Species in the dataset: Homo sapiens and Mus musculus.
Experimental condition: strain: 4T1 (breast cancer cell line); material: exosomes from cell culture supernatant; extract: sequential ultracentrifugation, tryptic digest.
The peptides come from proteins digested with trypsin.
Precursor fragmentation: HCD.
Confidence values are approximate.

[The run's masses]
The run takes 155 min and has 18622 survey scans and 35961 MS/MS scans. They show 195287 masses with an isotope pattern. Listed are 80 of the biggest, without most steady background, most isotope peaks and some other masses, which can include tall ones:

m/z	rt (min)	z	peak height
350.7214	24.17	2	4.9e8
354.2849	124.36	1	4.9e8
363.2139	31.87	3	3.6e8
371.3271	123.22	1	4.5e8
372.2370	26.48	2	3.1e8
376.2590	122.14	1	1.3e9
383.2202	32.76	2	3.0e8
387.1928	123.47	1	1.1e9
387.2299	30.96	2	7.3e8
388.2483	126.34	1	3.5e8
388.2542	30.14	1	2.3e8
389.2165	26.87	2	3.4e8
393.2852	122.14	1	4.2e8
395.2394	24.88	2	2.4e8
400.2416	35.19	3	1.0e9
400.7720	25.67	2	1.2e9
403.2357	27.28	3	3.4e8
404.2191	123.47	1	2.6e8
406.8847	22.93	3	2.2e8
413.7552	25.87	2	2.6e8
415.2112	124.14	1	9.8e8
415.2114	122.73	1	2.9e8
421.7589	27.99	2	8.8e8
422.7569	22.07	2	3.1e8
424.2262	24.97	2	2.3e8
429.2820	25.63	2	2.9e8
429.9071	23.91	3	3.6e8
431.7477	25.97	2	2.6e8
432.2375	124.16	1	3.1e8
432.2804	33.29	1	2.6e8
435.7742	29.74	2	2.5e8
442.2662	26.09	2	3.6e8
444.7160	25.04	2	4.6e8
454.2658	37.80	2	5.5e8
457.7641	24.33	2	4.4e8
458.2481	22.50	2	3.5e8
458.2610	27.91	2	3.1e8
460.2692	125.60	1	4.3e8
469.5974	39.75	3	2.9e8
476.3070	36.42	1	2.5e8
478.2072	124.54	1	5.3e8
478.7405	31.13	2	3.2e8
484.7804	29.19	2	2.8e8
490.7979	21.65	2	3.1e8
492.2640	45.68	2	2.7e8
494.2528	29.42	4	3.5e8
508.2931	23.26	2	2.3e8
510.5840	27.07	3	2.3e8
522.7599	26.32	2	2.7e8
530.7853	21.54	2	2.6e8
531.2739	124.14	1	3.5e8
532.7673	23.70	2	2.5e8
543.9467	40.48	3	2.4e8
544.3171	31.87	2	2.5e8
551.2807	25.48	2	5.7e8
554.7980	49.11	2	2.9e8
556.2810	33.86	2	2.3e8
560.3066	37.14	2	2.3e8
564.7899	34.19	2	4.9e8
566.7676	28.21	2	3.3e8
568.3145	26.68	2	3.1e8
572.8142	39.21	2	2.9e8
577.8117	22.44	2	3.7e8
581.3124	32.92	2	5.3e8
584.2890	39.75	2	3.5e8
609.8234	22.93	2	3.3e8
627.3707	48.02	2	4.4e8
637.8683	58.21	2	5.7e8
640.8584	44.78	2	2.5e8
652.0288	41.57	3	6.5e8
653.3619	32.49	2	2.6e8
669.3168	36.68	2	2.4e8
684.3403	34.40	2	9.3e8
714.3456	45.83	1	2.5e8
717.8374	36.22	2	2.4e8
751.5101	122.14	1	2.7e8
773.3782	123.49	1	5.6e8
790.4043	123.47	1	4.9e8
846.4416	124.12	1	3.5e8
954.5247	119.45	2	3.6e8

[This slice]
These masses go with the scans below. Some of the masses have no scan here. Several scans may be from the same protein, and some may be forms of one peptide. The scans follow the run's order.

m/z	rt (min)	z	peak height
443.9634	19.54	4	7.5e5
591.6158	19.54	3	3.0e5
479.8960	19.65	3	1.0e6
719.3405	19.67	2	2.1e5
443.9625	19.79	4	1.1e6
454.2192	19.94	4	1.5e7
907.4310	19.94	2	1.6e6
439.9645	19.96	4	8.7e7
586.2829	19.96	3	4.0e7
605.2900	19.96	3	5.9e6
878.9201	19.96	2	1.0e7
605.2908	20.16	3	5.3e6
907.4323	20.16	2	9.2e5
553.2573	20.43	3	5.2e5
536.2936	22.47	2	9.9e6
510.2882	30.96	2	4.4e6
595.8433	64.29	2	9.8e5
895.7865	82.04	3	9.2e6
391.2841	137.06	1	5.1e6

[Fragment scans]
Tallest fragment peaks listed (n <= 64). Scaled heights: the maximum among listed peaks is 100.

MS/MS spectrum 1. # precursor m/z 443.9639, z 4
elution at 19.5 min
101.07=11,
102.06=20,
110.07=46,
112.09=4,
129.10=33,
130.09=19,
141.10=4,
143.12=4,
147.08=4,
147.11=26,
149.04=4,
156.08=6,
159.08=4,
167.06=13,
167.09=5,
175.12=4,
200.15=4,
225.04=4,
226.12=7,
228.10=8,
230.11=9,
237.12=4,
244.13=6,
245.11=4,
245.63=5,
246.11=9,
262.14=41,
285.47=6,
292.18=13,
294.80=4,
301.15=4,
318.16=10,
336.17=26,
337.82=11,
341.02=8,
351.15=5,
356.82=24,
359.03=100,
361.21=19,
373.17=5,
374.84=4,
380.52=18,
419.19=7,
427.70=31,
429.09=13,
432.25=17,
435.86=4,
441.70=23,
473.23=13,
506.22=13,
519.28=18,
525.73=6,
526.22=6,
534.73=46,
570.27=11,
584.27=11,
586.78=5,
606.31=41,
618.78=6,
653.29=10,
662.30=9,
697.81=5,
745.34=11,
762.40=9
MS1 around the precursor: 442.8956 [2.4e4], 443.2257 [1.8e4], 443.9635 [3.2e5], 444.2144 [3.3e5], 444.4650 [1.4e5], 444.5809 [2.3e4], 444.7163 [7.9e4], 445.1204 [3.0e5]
Peak annotations: 147.11 -> y1+ +K | 262.14 -> y2+ +D | 361.21 -> y3+ +V | 432.25 -> y4+ +A | 519.28 -> y5+ +S | 606.31 -> y6+ +S | 762.40 -> y8+ +GV | 586.78 -> y12++ | 473.23 -> b3+ +RYH(+15.99) | 237.12 -> b3++ | 301.15 -> b4++ +Q | 230.11 -> b5+++ +S | 745.34 -> b6+ +G | 373.17 -> b6++ | 441.70 -> b7++ +H | 294.80 -> b7+++ | 506.22 -> b8++ +E | 337.82 -> b8+++ | 534.73 -> b9++ +G | 356.82 -> b9+++ | 584.27 -> b10++ +V | 129.10 -> y1-H2O+ | 130.09 -> y1-NH3+ | 244.13 -> y2-H2O+ | 245.11 -> y2-NH3+ | 525.73 -> b9-H2O++ | 526.22 -> b9-NH3++ | 618.78 -> b11-H2O++ | 662.30 -> b12-H2O++ | 697.81 -> b13-H2O++ | 292.18 -> a2+ | 159.08 -> int(SA) | 228.10 -> int(SSA-H2O) | 246.11 -> int(SSA) | 101.07 -> imm Q | 102.06 -> imm E | 110.07 -> imm H | 112.09 -> imm R-NH3
Putative IDs:
  RYH(+15.99)QSGHEGVSSAVDK	tentative, 55%
From: CD151 antigen (Cd151, O35566), if the peptide is right

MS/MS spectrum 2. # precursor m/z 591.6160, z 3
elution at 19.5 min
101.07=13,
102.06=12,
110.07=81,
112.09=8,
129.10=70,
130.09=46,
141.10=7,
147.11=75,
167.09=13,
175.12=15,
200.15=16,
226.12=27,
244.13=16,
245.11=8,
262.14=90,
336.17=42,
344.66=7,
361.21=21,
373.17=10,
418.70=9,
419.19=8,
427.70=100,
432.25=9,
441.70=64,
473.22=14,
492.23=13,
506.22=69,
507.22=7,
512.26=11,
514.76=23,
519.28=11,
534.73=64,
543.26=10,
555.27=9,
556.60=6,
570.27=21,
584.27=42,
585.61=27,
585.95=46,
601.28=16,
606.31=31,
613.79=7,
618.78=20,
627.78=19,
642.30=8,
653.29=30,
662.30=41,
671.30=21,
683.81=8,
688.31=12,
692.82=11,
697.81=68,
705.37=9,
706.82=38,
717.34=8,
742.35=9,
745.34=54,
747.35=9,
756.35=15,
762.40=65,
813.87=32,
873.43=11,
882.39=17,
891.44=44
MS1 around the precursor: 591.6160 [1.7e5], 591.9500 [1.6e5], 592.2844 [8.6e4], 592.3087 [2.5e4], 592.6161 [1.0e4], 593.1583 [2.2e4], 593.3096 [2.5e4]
Peak annotations: 147.11 -> y1+ +K | 262.14 -> y2+ +D | 361.21 -> y3+ +V | 432.25 -> y4+ +A | 519.28 -> y5+ +S | 606.31 -> y6+ +S | 705.37 -> y7+ +V | 762.40 -> y8+ +G | 891.44 -> y9+ +E | 514.76 -> y10++ +H | 543.26 -> y11++ +G | 473.22 -> b3+ +RYH(+15.99) | 601.28 -> b4+ +Q | 688.31 -> b5+ +S | 344.66 -> b5++ | 745.34 -> b6+ +G | 373.17 -> b6++ | 882.39 -> b7+ +H | 441.70 -> b7++ | 506.22 -> b8++ +E | 534.73 -> b9++ +G | 584.27 -> b10++ +V | 627.78 -> b11++ +S | 671.30 -> b12++ +S | 706.82 -> b13++ +A | 756.35 -> b14++ +V | 813.87 -> b15++ +D | 129.10 -> y1-H2O+ | 130.09 -> y1-NH3+ | 244.13 -> y2-H2O+ | 245.11 -> y2-NH3+ | 873.43 -> y9-H2O+ | 642.30 -> y13-NH3++ | 618.78 -> b11-H2O++ | 662.30 -> b12-H2O++ | 697.81 -> b13-H2O++ | 747.35 -> b14-H2O++ | 717.34 -> a6+ | 585.61 -> prec-H2O+++ | 585.95 -> prec-NH3+++ | 101.07 -> imm Q | 102.06 -> imm E | 110.07 -> imm H | 112.09 -> imm R-NH3
Putative IDs:
  RYH(+15.99)QSGHEGVSSAVDK	fair, 65%
From: CD151 antigen (Cd151, O35566), if the peptide is right

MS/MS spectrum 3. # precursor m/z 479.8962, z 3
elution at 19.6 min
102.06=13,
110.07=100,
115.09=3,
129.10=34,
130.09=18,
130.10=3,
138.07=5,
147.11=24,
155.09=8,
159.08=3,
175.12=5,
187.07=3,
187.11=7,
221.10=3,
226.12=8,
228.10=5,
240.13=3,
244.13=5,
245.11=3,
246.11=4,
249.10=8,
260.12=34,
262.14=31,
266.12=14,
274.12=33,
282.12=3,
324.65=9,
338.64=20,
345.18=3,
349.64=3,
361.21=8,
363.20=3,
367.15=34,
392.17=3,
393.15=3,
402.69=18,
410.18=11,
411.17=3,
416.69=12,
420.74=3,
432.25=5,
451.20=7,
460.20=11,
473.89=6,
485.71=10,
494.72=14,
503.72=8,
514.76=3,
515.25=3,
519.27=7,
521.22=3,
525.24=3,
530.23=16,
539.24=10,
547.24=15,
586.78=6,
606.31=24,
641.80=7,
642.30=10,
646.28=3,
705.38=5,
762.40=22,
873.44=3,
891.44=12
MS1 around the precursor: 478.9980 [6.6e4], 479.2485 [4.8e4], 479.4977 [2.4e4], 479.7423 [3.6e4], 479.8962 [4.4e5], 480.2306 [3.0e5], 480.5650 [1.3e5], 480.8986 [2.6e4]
Peak annotations: 147.11 -> y1+ +K | 262.14 -> y2+ +D | 361.21 -> y3+ +V | 432.25 -> y4+ +A | 519.27 -> y5+ +S | 606.31 -> y6+ +S | 705.38 -> y7+ +V | 762.40 -> y8+ +G | 891.44 -> y9+ +E | 514.76 -> y10++ +H | 586.78 -> y12++ +SG | 266.12 -> b2+ +HQ | 410.18 -> b4+ +SG | 547.24 -> b5+ +H | 274.12 -> b5++ | 338.64 -> b6++ +E | 367.15 -> b7++ +G | 416.69 -> b8++ +V | 460.20 -> b9++ +S | 503.72 -> b10++ +S | 539.24 -> b11++ +A | 646.28 -> b13++ +VD | 129.10 -> y1-H2O+ | 130.09 -> y1-NH3+ | 244.13 -> y2-H2O+ | 245.11 -> y2-NH3+ | 873.44 -> y9-H2O+ | 641.80 -> y13-H2O++ | 642.30 -> y13-NH3++ | 249.10 -> b2-NH3+ | 392.17 -> b4-H2O+ | 393.15 -> b4-NH3+ | 451.20 -> b9-H2O++ | 494.72 -> b10-H2O++ | 530.23 -> b11-H2O++ | 473.89 -> prec-H2O+++ | 159.08 -> int(SA) | 187.07 -> int(EG) | 187.11 -> int(VS) | 228.10 -> int(SSA-H2O) | 246.11 -> int(SSA) | 282.12 -> int(SGH) | 345.18 -> int(VSSA) | 102.06 -> imm E | 110.07 -> imm H
Putative IDs:
  HQSGHEGVSSAVDK	firm, 99%
From: CD151 antigen (Cd151, O35566)

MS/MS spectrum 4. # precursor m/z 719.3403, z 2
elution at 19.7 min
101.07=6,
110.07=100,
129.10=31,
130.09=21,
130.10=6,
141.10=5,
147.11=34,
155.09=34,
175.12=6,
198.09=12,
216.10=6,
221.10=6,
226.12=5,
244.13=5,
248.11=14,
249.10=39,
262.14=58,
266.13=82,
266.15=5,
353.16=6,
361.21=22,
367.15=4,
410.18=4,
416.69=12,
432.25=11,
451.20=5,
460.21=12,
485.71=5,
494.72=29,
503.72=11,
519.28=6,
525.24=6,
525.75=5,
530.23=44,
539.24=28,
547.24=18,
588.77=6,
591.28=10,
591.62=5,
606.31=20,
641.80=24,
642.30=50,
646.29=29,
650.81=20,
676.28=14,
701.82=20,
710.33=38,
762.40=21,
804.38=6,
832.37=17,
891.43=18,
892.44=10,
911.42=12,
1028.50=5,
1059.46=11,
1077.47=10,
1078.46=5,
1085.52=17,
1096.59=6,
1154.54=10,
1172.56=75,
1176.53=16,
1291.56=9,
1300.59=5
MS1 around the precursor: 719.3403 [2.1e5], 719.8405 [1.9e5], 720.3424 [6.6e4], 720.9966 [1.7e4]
The same neutral mass as scan 3, at another charge and at about the same time. The peaks in common include scan 3's b13++, y1+, y2+, y3+, y4+, y5+, y6+ and y8+.
Peak annotations: 147.11 -> y1+ +K | 262.14 -> y2+ +D | 361.21 -> y3+ +V | 432.25 -> y4+ +A | 519.28 -> y5+ +S | 606.31 -> y6+ +S | 762.40 -> y8+ +GV | 1028.50 -> y10+ +HE | 1085.52 -> y11+ +G | 1172.56 -> y12+ +S | 650.81 -> y13++ +Q | 266.13 -> b2+ +HQ | 353.16 -> b3+ +S | 410.18 -> b4+ +G | 547.24 -> b5+ +H | 676.28 -> b6+ +E | 367.15 -> b7++ +G | 832.37 -> b8+ +V | 416.69 -> b8++ | 460.21 -> b9++ +S | 503.72 -> b10++ +S | 1077.47 -> b11+ +A | 539.24 -> b11++ | 1176.53 -> b12+ +V | 588.77 -> b12++ | 1291.56 -> b13+ +D | 646.29 -> b13++ | 129.10 -> y1-H2O+ | 130.09 -> y1-NH3+ | 244.13 -> y2-H2O+ | 1154.54 -> y12-H2O+ | 641.80 -> y13-H2O++ | 642.30 -> y13-NH3++ | 248.11 -> b2-H2O+ | 249.10 -> b2-NH3+ | 451.20 -> b9-H2O++ | 494.72 -> b10-H2O++ | 1059.46 -> b11-H2O+ | 530.23 -> b11-H2O++ | 804.38 -> a8+ | 710.33 -> prec-H2O++ | 198.09 -> int(QS-H2O) | 216.10 -> int(QS) | 101.07 -> imm Q | 110.07 -> imm H
Putative IDs:
  HQSGHEGVSSAVDK	firm, 99%
From: CD151 antigen (Cd151, O35566)

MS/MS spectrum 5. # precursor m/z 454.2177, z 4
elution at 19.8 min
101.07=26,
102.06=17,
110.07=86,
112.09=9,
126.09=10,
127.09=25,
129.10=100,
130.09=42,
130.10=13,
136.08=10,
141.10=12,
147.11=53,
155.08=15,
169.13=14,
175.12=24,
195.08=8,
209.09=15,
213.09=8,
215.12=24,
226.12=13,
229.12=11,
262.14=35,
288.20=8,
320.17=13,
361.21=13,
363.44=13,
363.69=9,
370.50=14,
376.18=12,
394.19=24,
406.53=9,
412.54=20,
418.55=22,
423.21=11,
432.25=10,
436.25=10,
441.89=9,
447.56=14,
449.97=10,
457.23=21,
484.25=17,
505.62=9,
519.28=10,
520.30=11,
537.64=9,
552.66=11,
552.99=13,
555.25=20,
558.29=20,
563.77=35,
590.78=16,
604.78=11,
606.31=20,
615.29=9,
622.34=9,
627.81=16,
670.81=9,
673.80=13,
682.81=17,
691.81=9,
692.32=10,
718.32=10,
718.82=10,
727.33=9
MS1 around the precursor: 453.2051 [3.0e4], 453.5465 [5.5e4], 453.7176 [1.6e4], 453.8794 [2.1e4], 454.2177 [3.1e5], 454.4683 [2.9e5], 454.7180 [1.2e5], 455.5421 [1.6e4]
Peak annotations: 147.11 -> y1+ +K | 262.14 -> y2+ +D | 361.21 -> y3+ +V | 432.25 -> y4+ +A | 519.28 -> y5+ +S | 606.31 -> y6+ +S | 615.29 -> y12++ | 320.17 -> b2+ +RY | 457.23 -> b3+ +H | 229.12 -> b3++ | 555.25 -> b9++ | 370.50 -> b9+++ | 604.78 -> b10++ +V | 691.81 -> b12++ +SS | 727.33 -> b13++ +A | 129.10 -> y1-H2O+ | 130.09 -> y1-NH3+ | 670.81 -> y13-NH3++ | 682.81 -> b12-H2O++ | 718.32 -> b13-H2O++ | 718.82 -> b13-NH3++ | 449.97 -> prec-NH3++++ | 101.07 -> imm Q | 102.06 -> imm E | 110.07 -> imm H | 112.09 -> imm R-NH3 | 136.08 -> imm Y
Putative IDs:
  RYHQSGH(+57.02)EGVSSAVDK	speculative, 25%
  RYHQSGHE(+57.02)GVSSAVDK	speculative, 10%
The peaks do not settle the modification site.
From: CD151 antigen (Cd151, O35566), if the peptide is right

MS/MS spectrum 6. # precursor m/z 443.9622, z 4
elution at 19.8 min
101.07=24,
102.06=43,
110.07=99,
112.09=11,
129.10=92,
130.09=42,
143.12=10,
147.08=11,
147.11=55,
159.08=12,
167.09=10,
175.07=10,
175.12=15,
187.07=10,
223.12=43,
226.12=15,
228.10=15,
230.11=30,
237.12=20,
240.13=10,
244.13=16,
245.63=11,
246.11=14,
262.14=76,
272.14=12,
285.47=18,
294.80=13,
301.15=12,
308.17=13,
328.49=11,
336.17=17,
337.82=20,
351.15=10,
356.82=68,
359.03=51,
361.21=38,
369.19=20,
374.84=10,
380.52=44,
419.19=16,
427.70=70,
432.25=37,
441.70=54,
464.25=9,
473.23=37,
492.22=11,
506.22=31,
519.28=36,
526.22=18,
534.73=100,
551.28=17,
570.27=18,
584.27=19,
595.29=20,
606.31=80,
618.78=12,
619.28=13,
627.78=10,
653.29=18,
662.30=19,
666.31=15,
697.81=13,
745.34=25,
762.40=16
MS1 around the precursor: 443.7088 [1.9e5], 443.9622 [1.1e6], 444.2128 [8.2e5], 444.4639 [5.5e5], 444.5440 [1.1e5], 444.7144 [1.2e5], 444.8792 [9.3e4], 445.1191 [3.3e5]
Against scan 3, this peptide measures about 335.15 Da heavier. Recurring here: scan 3's y1+, y2+, y3+, y4+, y5+, y6+ and y8+. Moved by the same mass, divided by the ion's charge: that scan's b4+ to 745.34 (b6+ here), b5++ to 441.70 (b7++ here), b6++ to 506.22 (b8++ here), b7++ to 534.73 (b9++ here), b8++ to 584.27 (b10++ here).
Peak annotations: 147.11 -> y1+ +K | 262.14 -> y2+ +D | 361.21 -> y3+ +V | 432.25 -> y4+ +A | 519.28 -> y5+ +S | 606.31 -> y6+ +S | 762.40 -> y8+ +GV | 473.23 -> b3+ +RYH(+15.99) | 237.12 -> b3++ | 301.15 -> b4++ +Q | 745.34 -> b6+ +SG | 441.70 -> b7++ +H | 294.80 -> b7+++ | 506.22 -> b8++ +E | 337.82 -> b8+++ | 534.73 -> b9++ +G | 356.82 -> b9+++ | 584.27 -> b10++ +V | 627.78 -> b11++ +S | 129.10 -> y1-H2O+ | 130.09 -> y1-NH3+ | 244.13 -> y2-H2O+ | 526.22 -> b9-NH3++ | 618.78 -> b11-H2O++ | 662.30 -> b12-H2O++ | 697.81 -> b13-H2O++ | 147.08 -> int(SS-CO) | 159.08 -> int(SA) | 175.07 -> int(SS) | 187.07 -> int(EG) | 228.10 -> int(SSA-H2O) | 246.11 -> int(SSA) | 101.07 -> imm Q | 102.06 -> imm E | 110.07 -> imm H | 112.09 -> imm R-NH3 | 619.28 -> b11-H2O++ isotope
Putative IDs:
  RYH(+15.99)QSGHEGVSSAVDK	tentative, 60%
From: CD151 antigen (Cd151, O35566), if the peptide is right

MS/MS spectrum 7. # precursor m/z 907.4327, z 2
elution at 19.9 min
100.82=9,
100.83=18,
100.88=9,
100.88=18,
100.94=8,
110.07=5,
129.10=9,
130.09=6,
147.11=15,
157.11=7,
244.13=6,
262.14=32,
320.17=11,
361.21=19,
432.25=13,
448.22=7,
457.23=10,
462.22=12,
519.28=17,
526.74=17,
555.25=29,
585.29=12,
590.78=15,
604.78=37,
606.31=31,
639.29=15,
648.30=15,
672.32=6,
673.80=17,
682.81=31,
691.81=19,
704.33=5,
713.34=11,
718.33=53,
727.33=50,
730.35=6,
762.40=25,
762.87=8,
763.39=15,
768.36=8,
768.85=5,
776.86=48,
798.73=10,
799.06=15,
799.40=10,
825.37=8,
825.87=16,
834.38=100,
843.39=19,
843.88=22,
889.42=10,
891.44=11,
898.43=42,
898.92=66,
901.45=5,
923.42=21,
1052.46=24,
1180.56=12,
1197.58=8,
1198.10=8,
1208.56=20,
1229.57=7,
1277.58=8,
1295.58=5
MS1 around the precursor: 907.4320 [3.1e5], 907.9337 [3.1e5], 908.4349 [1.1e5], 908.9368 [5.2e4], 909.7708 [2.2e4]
Against scan 3, the neutral mass is about 376.18 Da heavier. Shared peaks include scan 3's y1+, y2+, y3+, y4+, y5+, y6+, y8+ and y9+. Moved by the same mass, divided by the ion's charge: scan 3's b5+ to 923.42 (b7+ here), b6++ to 526.74 (b8++ here), b7++ to 555.25 (b9++ here), b8++ to 604.78 (b10++ here), b9++ to 648.30 (b11++ here).
Peak annotations: 147.11 -> y1+ +K | 262.14 -> y2+ +D | 361.21 -> y3+ +V | 432.25 -> y4+ +A | 519.28 -> y5+ +S | 606.31 -> y6+ +S | 762.40 -> y8+ +GV | 891.44 -> y9+ +E | 1229.57 -> y12+ +SGH(+57.02) | 320.17 -> b2+ +RY | 457.23 -> b3+ +H | 585.29 -> b4+ +Q | 672.32 -> b5+ +S | 923.42 -> b7+ +GH(+57.02) | 1052.46 -> b8+ +E | 526.74 -> b8++ | 555.25 -> b9++ +G | 1208.56 -> b10+ +V | 604.78 -> b10++ | 1295.58 -> b11+ +S | 648.30 -> b11++ | 691.81 -> b12++ +S | 727.33 -> b13++ +A | 776.86 -> b14++ +V | 834.38 -> b15++ +D | 129.10 -> y1-H2O+ | 130.09 -> y1-NH3+ | 244.13 -> y2-H2O+ | 1277.58 -> b11-H2O+ | 639.29 -> b11-H2O++ | 682.81 -> b12-H2O++ | 718.33 -> b13-H2O++ | 825.37 -> b15-H2O++ | 825.87 -> b15-NH3++ | 1180.56 -> a10+ | 898.43 -> prec-H2O++ | 898.92 -> prec-NH3++ | 110.07 -> imm H
Putative IDs:
  RYHQSGH(+57.02)EGVSSAVDK	fair, 70%
From: CD151 antigen (Cd151, O35566), if the peptide is right

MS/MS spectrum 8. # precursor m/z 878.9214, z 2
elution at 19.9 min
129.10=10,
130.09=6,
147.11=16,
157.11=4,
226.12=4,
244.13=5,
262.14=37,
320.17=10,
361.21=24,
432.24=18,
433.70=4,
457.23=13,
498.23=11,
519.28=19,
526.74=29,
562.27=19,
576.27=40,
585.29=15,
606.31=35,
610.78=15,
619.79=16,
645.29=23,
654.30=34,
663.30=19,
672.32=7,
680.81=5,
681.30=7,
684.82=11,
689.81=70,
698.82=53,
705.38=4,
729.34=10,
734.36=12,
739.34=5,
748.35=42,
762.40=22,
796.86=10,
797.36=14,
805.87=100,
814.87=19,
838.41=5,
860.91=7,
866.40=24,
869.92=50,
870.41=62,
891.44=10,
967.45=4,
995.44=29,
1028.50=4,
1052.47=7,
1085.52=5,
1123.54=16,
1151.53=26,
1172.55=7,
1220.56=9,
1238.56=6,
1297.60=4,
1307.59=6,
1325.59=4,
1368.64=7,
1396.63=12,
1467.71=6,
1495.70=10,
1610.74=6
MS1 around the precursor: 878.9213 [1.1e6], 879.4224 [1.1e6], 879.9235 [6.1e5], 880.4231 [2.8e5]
Relative to scan 3, the neutral mass is about 319.16 Da heavier. Shared peaks include scan 3's y2+, y3+, y4+, y5+, y6+, y7+, y8+ and y9+. Moved by the same mass, divided by the ion's charge: scan 3's b2+ to 585.29 (b4+ here), b4+ to 729.34 (b6+ here), b5+ to 866.40 (b7+ here), b6++ to 498.23 (b8++ here), b7++ to 526.74 (b9++ here).
Peak annotations: 147.11 -> y1+ +K | 262.14 -> y2+ +D | 361.21 -> y3+ +V | 432.24 -> y4+ +A | 519.28 -> y5+ +S | 606.31 -> y6+ +S | 705.38 -> y7+ +V | 762.40 -> y8+ +G | 891.44 -> y9+ +E | 1028.50 -> y10+ +H | 1085.52 -> y11+ +G | 1172.55 -> y12+ +S | 320.17 -> b2+ +RY | 457.23 -> b3+ +H | 585.29 -> b4+ +Q | 672.32 -> b5+ +S | 729.34 -> b6+ +G | 866.40 -> b7+ +H | 995.44 -> b8+ +E | 498.23 -> b8++ | 1052.47 -> b9+ +G | 526.74 -> b9++ | 1151.53 -> b10+ +V | 576.27 -> b10++ | 1238.56 -> b11+ +S | 619.79 -> b11++ | 1325.59 -> b12+ +S | 663.30 -> b12++ | 1396.63 -> b13+ +A | 698.82 -> b13++ | 1495.70 -> b14+ +V | 748.35 -> b14++ | 1610.74 -> b15+ +D | 805.87 -> b15++ | 129.10 -> y1-H2O+ | 130.09 -> y1-NH3+ | 244.13 -> y2-H2O+ | 1220.56 -> b11-H2O+ | 610.78 -> b11-H2O++ | 1307.59 -> b12-H2O+ | 654.30 -> b12-H2O++ | 689.81 -> b13-H2O++ | 739.34 -> b14-H2O++ | 796.86 -> b15-H2O++ | 797.36 -> b15-NH3++ | 838.41 -> a7+ | 967.45 -> a8+ | 1123.54 -> a10+ | 1297.60 -> a12+ | 1368.64 -> a13+ | 1467.71 -> a14+ | 869.92 -> prec-H2O++ | 870.41 -> prec-NH3++
Putative IDs:
  RYHQSGHEGVSSAVDK	firm, 99%
From: CD151 antigen (Cd151, O35566)

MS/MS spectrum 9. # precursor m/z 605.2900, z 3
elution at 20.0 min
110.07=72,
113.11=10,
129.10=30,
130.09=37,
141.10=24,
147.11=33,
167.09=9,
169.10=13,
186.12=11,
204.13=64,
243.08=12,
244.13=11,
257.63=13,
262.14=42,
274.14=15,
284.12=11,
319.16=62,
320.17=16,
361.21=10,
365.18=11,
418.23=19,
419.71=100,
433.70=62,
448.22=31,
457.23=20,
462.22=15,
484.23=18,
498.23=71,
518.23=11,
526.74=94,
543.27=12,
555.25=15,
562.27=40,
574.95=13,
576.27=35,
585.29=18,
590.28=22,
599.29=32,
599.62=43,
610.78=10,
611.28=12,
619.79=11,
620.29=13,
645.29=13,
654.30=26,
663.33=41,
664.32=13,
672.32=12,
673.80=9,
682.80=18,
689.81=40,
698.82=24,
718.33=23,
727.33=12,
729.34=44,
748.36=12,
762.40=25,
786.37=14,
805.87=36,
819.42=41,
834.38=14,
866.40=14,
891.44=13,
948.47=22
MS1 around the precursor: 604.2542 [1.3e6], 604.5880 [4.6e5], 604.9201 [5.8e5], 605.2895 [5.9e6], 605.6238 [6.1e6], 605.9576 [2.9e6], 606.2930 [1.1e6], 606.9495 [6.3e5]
Against scan 8, this peptide measures about 57.02 Da heavier. The peaks in common include that scan's b7+, b8++, b9++, b10++, b11++, b13++, b14++ and y1+. Shifted by that mass, divided by the ion's charge: scan 8's b15++ to 834.38, y2+ to 319.16, y3+ to 418.23, y6+ to 663.33, y7+ to 762.40.
Peak annotations: 147.11 -> y1+ +K | 319.16 -> y2+ +D(+57.02) | 418.23 -> y3+ +V | 663.33 -> y6+ +SSA | 762.40 -> y7+ +V | 819.42 -> y8+ +G | 948.47 -> y9+ +E | 543.27 -> y10++ +H | 320.17 -> b2+ +RY | 457.23 -> b3+ +H | 585.29 -> b4+ +Q | 672.32 -> b5+ +S | 729.34 -> b6+ +G | 365.18 -> b6++ | 866.40 -> b7+ +H | 433.70 -> b7++ | 498.23 -> b8++ +E | 526.74 -> b9++ +G | 576.27 -> b10++ +V | 619.79 -> b11++ +S | 698.82 -> b13++ +SA | 748.36 -> b14++ +V | 834.38 -> b15++ +D(+57.02) | 129.10 -> y1-H2O+ | 130.09 -> y1-NH3+ | 518.23 -> b9-NH3++ | 610.78 -> b11-H2O++ | 611.28 -> b11-NH3++ | 654.30 -> b12-H2O++ | 689.81 -> b13-H2O++ | 599.29 -> prec-H2O+++ | 599.62 -> prec-NH3+++ | 244.13 -> int(GVS) | 274.14 -> int(VSS) | 110.07 -> imm H | 620.29 -> b11++ isotope
Putative IDs:
  RYHQSGHEGVSSAVD(+57.02)K	fair, 65%
From: CD151 antigen (Cd151, O35566), if the peptide is right

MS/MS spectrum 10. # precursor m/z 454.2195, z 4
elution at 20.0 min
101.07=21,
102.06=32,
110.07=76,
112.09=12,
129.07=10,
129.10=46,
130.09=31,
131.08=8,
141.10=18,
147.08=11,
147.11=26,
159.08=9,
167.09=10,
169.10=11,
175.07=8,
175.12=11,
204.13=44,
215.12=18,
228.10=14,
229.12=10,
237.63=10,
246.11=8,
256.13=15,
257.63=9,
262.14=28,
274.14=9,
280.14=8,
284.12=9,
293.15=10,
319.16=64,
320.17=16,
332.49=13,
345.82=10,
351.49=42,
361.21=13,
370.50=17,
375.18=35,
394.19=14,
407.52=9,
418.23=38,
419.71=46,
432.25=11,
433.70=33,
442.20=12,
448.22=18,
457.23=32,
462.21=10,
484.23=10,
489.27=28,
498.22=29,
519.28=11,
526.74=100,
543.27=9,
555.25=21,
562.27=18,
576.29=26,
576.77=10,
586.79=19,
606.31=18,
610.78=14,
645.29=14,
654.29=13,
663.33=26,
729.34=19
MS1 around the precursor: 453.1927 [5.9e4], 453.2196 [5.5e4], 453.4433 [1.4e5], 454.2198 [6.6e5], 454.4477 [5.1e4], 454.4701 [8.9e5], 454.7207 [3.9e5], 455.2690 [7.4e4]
Peak annotations: no assignments
Putative IDs: no peptide assigned

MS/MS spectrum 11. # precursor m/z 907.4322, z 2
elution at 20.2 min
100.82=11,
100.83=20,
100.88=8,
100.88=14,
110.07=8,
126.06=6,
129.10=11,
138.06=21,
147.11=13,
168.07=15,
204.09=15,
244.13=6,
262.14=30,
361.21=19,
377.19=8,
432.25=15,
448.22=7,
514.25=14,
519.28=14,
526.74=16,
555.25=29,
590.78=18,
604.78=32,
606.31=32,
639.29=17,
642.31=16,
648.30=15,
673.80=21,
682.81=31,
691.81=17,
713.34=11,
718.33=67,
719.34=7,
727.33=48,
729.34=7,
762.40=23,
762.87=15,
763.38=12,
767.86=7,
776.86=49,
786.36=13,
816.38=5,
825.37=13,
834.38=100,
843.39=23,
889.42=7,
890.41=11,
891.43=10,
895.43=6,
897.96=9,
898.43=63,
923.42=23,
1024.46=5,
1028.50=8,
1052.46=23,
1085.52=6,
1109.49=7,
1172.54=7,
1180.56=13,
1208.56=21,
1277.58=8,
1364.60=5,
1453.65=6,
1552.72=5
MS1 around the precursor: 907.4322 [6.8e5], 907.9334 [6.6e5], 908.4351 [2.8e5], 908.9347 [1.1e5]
Peak annotations: 147.11 -> y1+ +K | 262.14 -> y2+ +D | 361.21 -> y3+ +V | 432.25 -> y4+ +A | 519.28 -> y5+ +S | 606.31 -> y6+ +S | 762.40 -> y8+ +GV | 891.43 -> y9+ +E | 1028.50 -> y10+ +H | 1085.52 -> y11+ +G | 1172.54 -> y12+ +S | 719.34 -> y14++ +HQ | 377.19 -> b2+ +(+57.02)-RY | 514.25 -> b3+ +H | 642.31 -> b4+ +Q | 729.34 -> b5+ +S | 786.36 -> b6+ +G | 923.42 -> b7+ +H | 1052.46 -> b8+ +E | 526.74 -> b8++ | 1109.49 -> b9+ +G | 555.25 -> b9++ | 1208.56 -> b10+ +V | 604.78 -> b10++ | 648.30 -> b11++ +S | 691.81 -> b12++ +S | 1453.65 -> b13+ +A | 727.33 -> b13++ | 1552.72 -> b14+ +V | 776.86 -> b14++ | 834.38 -> b15++ +D | 129.10 -> y1-H2O+ | 244.13 -> y2-H2O+ | 1277.58 -> b11-H2O+ | 639.29 -> b11-H2O++ | 1364.60 -> b12-H2O+ | 682.81 -> b12-H2O++ | 718.33 -> b13-H2O++ | 767.86 -> b14-H2O++ | 825.37 -> b15-H2O++ | 895.43 -> a7+ | 1024.46 -> a8+ | 1180.56 -> a10+ | 898.43 -> prec-H2O++ | 110.07 -> imm H
Putative IDs:
  (+57.02)-RYHQSGHEGVSSAVDK	tentative, 45%
  RYH(+57.02)QSGHEGVSSAVDK	speculative, 10%
The peaks do not settle the modification site.
From: CD151 antigen (Cd151, O35566), if the peptide is right

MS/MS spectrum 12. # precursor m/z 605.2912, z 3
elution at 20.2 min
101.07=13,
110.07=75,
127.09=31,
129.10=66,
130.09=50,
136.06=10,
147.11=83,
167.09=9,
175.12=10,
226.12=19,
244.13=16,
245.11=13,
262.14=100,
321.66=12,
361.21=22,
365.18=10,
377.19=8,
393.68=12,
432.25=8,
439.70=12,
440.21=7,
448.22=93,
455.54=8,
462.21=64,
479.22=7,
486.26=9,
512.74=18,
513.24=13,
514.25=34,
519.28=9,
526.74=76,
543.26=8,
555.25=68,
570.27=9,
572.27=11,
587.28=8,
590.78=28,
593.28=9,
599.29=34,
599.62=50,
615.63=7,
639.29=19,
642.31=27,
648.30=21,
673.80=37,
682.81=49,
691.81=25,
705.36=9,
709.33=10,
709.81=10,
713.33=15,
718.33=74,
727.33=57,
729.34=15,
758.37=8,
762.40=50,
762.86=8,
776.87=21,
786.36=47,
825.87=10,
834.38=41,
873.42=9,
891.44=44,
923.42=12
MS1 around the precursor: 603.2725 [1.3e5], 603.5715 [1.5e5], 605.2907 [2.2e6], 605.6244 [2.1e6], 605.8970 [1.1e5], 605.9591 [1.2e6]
Compared with scan 8, this peptide measures about 57.02 Da heavier. Shared peaks include scan 8's y1+, y2+, y3+, y4+, y5+, y8+ and y9+. Shifted by that mass: scan 8's b2+ to 377.19, b3+ to 514.25, b4+ to 642.31, b5+ to 729.34, b6+ to 786.36.
Peak annotations: 147.11 -> y1+ +K | 262.14 -> y2+ +D | 361.21 -> y3+ +V | 432.25 -> y4+ +A | 519.28 -> y5+ +S | 762.40 -> y8+ +GVS | 891.44 -> y9+ +E | 543.26 -> y11++ +GH | 377.19 -> b2+ +(+57.02)-RY | 514.25 -> b3+ +H | 642.31 -> b4+ +Q | 321.66 -> b4++ | 729.34 -> b5+ +S | 365.18 -> b5++ | 786.36 -> b6+ +G | 393.68 -> b6++ | 923.42 -> b7+ +H | 462.21 -> b7++ | 526.74 -> b8++ +E | 555.25 -> b9++ +G | 648.30 -> b11++ +VS | 691.81 -> b12++ +S | 727.33 -> b13++ +A | 776.87 -> b14++ +V | 834.38 -> b15++ +D | 129.10 -> y1-H2O+ | 130.09 -> y1-NH3+ | 244.13 -> y2-H2O+ | 245.11 -> y2-NH3+ | 873.42 -> y9-H2O+ | 639.29 -> b11-H2O++ | 682.81 -> b12-H2O++ | 718.33 -> b13-H2O++ | 825.87 -> b15-NH3++ | 486.26 -> a3+ | 758.37 -> a6+ | 599.29 -> prec-H2O+++ | 599.62 -> prec-NH3+++ | 101.07 -> imm Q | 110.07 -> imm H
Putative IDs:
  (+57.02)-RYHQSGHEGVSSAVDK	tentative, 60%
  RYH(+57.02)QSGHEGVSSAVDK	speculative, 10%
The peaks do not settle the modification site.
From: CD151 antigen (Cd151, O35566), if the peptide is right

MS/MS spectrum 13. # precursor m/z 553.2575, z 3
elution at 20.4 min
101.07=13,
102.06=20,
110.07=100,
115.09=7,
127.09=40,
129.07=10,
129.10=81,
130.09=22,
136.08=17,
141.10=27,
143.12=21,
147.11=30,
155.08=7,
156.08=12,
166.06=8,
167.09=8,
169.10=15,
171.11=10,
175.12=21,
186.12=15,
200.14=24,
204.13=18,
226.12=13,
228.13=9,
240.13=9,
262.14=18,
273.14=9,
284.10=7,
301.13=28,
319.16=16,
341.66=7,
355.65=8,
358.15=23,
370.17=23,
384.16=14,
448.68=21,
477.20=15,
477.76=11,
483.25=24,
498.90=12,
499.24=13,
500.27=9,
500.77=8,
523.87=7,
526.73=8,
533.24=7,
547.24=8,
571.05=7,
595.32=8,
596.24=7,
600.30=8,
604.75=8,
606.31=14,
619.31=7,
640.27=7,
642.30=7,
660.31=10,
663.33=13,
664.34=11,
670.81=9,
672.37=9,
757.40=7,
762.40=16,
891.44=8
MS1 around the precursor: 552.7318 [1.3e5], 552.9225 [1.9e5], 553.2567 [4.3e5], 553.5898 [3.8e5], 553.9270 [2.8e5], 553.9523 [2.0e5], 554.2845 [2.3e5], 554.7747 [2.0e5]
Peak annotations: 147.11 -> y1+ +K | 262.14 -> y2+ +D | 606.31 -> y6+ | 762.40 -> y8+ +GV | 891.44 -> y9+ +E | 498.90 -> y14+++ | 301.13 -> b2+ +YH | 384.16 -> b6++ | 448.68 -> b7++ +E | 477.20 -> b8++ +G | 526.73 -> b9++ +V | 129.10 -> y1-H2O+ | 130.09 -> y1-NH3+ | 670.81 -> y13-NH3++ | 604.75 -> b11-H2O++ | 640.27 -> b12-H2O++ | 273.14 -> a2+ | 101.07 -> imm Q | 102.06 -> imm E | 110.07 -> imm H | 136.08 -> imm Y | 499.24 -> y14+++ isotope
Putative IDs:
  YHQSGH(+57.02)EGVSSAVDK	speculative, 35%
  (+57.02)-YHQSGHEGVSSAVDK	speculative, 20%
  YH(+57.02)QSGHEGVSSAVDK	speculative, 10%
The peaks do not settle the modification site.
From: CD151 antigen (Cd151, O35566), if the peptide is right

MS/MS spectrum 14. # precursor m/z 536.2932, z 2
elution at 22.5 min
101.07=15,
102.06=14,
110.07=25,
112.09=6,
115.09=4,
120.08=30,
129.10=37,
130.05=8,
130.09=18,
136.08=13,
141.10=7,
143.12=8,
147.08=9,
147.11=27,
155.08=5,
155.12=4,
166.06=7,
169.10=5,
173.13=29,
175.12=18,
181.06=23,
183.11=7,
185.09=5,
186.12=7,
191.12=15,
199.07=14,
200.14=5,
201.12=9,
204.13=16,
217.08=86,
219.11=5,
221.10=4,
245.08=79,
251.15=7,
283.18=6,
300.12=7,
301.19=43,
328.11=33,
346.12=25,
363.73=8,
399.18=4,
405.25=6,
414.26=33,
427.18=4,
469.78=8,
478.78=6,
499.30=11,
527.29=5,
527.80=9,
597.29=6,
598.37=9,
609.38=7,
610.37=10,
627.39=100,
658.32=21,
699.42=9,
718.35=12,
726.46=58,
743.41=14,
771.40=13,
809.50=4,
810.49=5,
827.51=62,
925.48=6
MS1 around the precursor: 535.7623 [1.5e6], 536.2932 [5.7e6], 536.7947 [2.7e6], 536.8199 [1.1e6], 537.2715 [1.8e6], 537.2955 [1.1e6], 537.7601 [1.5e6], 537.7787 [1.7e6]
Peak annotations: 147.11 -> y1+ +K | 204.13 -> y2+ +G | 301.19 -> y3+ +P | 627.39 -> y6+ +GRL | 726.46 -> y7+ +V | 363.73 -> y7++ | 827.51 -> y8+ +T | 414.26 -> y8++ | 478.78 -> y9++ +E | 245.08 -> b2+ +DE | 346.12 -> b3+ +T | 658.32 -> b6+ +VGR | 771.40 -> b7+ +L | 925.48 -> b9+ +PG | 129.10 -> y1-H2O+ | 130.09 -> y1-NH3+ | 186.12 -> y2-H2O+ | 283.18 -> y3-H2O+ | 610.37 -> y6-NH3+ | 809.50 -> y8-H2O+ | 405.25 -> y8-H2O++ | 469.78 -> y9-H2O++ | 328.11 -> b3-H2O+ | 427.18 -> b4-H2O+ | 217.08 -> a2+ | 743.41 -> a7+ | 527.29 -> prec-H2O++ | 155.08 -> int(PG) | 173.13 -> int(TV-CO) | 183.11 -> int(TV-H2O) | 201.12 -> int(TV) | 102.06 -> imm E | 112.09 -> imm R-NH3
Putative IDs:
  DETVGRLPGK	firm, 99%
From: Protein XRP2 (Rp2, Q9EPK2)

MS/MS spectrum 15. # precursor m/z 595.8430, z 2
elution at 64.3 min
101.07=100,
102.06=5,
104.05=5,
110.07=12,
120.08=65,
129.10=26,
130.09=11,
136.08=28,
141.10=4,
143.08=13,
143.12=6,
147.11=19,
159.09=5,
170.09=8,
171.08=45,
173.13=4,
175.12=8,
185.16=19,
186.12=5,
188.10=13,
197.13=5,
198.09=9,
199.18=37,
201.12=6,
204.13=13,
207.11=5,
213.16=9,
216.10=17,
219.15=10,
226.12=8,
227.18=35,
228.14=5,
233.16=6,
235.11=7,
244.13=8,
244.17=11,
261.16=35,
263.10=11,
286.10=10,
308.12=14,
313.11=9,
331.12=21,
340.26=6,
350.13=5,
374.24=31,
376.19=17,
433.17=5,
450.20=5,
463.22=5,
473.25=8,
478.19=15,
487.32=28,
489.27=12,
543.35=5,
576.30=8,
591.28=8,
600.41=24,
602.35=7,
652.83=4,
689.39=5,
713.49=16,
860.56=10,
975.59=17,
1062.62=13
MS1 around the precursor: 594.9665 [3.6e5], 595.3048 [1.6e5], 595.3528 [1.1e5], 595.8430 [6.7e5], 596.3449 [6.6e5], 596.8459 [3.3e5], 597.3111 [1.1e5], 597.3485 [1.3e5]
Peak annotations: 147.11 -> y1+ +K | 261.16 -> y2+ +N | 374.24 -> y3+ +L | 487.32 -> y4+ +L | 600.41 -> y5+ +L | 713.49 -> y6+ +L | 860.56 -> y7+ +F | 975.59 -> y8+ +D | 1062.62 -> y9+ +S | 216.10 -> b2+ +(+57.02)-AS | 331.12 -> b3+ +D | 478.19 -> b4+ +F | 591.28 -> b5+ +L | 129.10 -> y1-H2O+ | 130.09 -> y1-NH3+ | 244.13 -> y2-NH3+ | 198.09 -> b2-H2O+ | 313.11 -> b3-H2O+ | 101.07 -> a1+ | 188.10 -> a2+ | 450.20 -> a4+ | 199.18 -> int(LL-CO) | 227.18 -> int(LL) | 228.14 -> int(LN) | 235.11 -> int(DF-CO) | 263.10 -> int(DF) | 340.26 -> int(LLL) | 350.13 -> int(SDF) | 376.19 -> int(DFL) | 463.22 -> int(SDFL) | 489.27 -> int(DFLL) | 120.08 -> imm F
Putative IDs:
  (+57.02)-ASDFLLLLNK	good, 85%
From: Protein XRP2 (Rp2, Q9EPK2)

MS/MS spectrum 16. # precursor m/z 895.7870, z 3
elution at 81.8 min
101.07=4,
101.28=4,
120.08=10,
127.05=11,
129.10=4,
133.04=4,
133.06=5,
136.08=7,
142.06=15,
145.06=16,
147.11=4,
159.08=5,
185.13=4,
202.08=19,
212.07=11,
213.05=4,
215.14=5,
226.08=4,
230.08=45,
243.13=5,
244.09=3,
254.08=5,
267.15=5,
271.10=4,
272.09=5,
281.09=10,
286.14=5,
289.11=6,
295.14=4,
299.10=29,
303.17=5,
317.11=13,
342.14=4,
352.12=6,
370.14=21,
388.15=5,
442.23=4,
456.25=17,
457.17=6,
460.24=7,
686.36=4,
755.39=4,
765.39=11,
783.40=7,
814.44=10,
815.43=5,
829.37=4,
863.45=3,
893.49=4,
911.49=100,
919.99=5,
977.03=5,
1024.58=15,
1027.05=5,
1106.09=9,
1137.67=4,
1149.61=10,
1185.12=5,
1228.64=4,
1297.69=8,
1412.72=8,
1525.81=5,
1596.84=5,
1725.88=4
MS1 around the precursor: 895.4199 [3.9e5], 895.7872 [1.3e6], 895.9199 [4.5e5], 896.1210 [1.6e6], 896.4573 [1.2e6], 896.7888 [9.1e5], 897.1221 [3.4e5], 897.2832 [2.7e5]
Peak annotations: no assignments
Putative IDs: unknown

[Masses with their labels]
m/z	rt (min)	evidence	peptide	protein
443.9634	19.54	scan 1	RYH(+15.99)QSGHEGVSSAVDK (uncertain)	Cd151, if the peptide is right
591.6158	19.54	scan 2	RYH(+15.99)QSGHEGVSSAVDK (uncertain)	Cd151, if the peptide is right
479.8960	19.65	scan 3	HQSGHEGVSSAVDK	Cd151
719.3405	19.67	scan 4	HQSGHEGVSSAVDK	Cd151
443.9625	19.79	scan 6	RYH(+15.99)QSGHEGVSSAVDK (uncertain)	Cd151, if the peptide is right
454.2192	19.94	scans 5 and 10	RYHQSGH(+57.02)EGVSSAVDK (only a guess)	Cd151, if the peptide is right
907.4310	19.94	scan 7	RYHQSGH(+57.02)EGVSSAVDK (uncertain)	Cd151, if the peptide is right
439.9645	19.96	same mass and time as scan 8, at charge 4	RYHQSGHEGVSSAVDK	Cd151
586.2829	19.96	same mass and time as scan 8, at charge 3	RYHQSGHEGVSSAVDK	Cd151
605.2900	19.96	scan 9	RYHQSGHEGVSSAVD(+57.02)K (uncertain)	Cd151, if the peptide is right
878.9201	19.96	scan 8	RYHQSGHEGVSSAVDK	Cd151
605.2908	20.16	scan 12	(+57.02)-RYHQSGHEGVSSAVDK (uncertain)	Cd151, if the peptide is right
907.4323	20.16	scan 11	(+57.02)-RYHQSGHEGVSSAVDK (only a guess)	Cd151, if the peptide is right
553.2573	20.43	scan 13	YHQSGH(+57.02)EGVSSAVDK (only a guess)	Cd151, if the peptide is right
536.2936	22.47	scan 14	DETVGRLPGK	Rp2
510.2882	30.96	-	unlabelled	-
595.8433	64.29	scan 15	(+57.02)-ASDFLLLLNK	Rp2
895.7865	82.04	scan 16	unlabelled	-
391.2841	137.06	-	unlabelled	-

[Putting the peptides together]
- Scans 3, 4 and 8: 2 peptides of CD151 antigen (Cd151, O35566). These scans cover residues 133-148 of its 253 residues. Scans 1, 2, 5, 6, 7, 9, 11, 12 and 13 may belong here too.
- Scans 14 and 15: 2 peptides of Protein XRP2 (Rp2, Q9EPK2). These scans cover residues 44-53 and 282-291 of its 347 residues.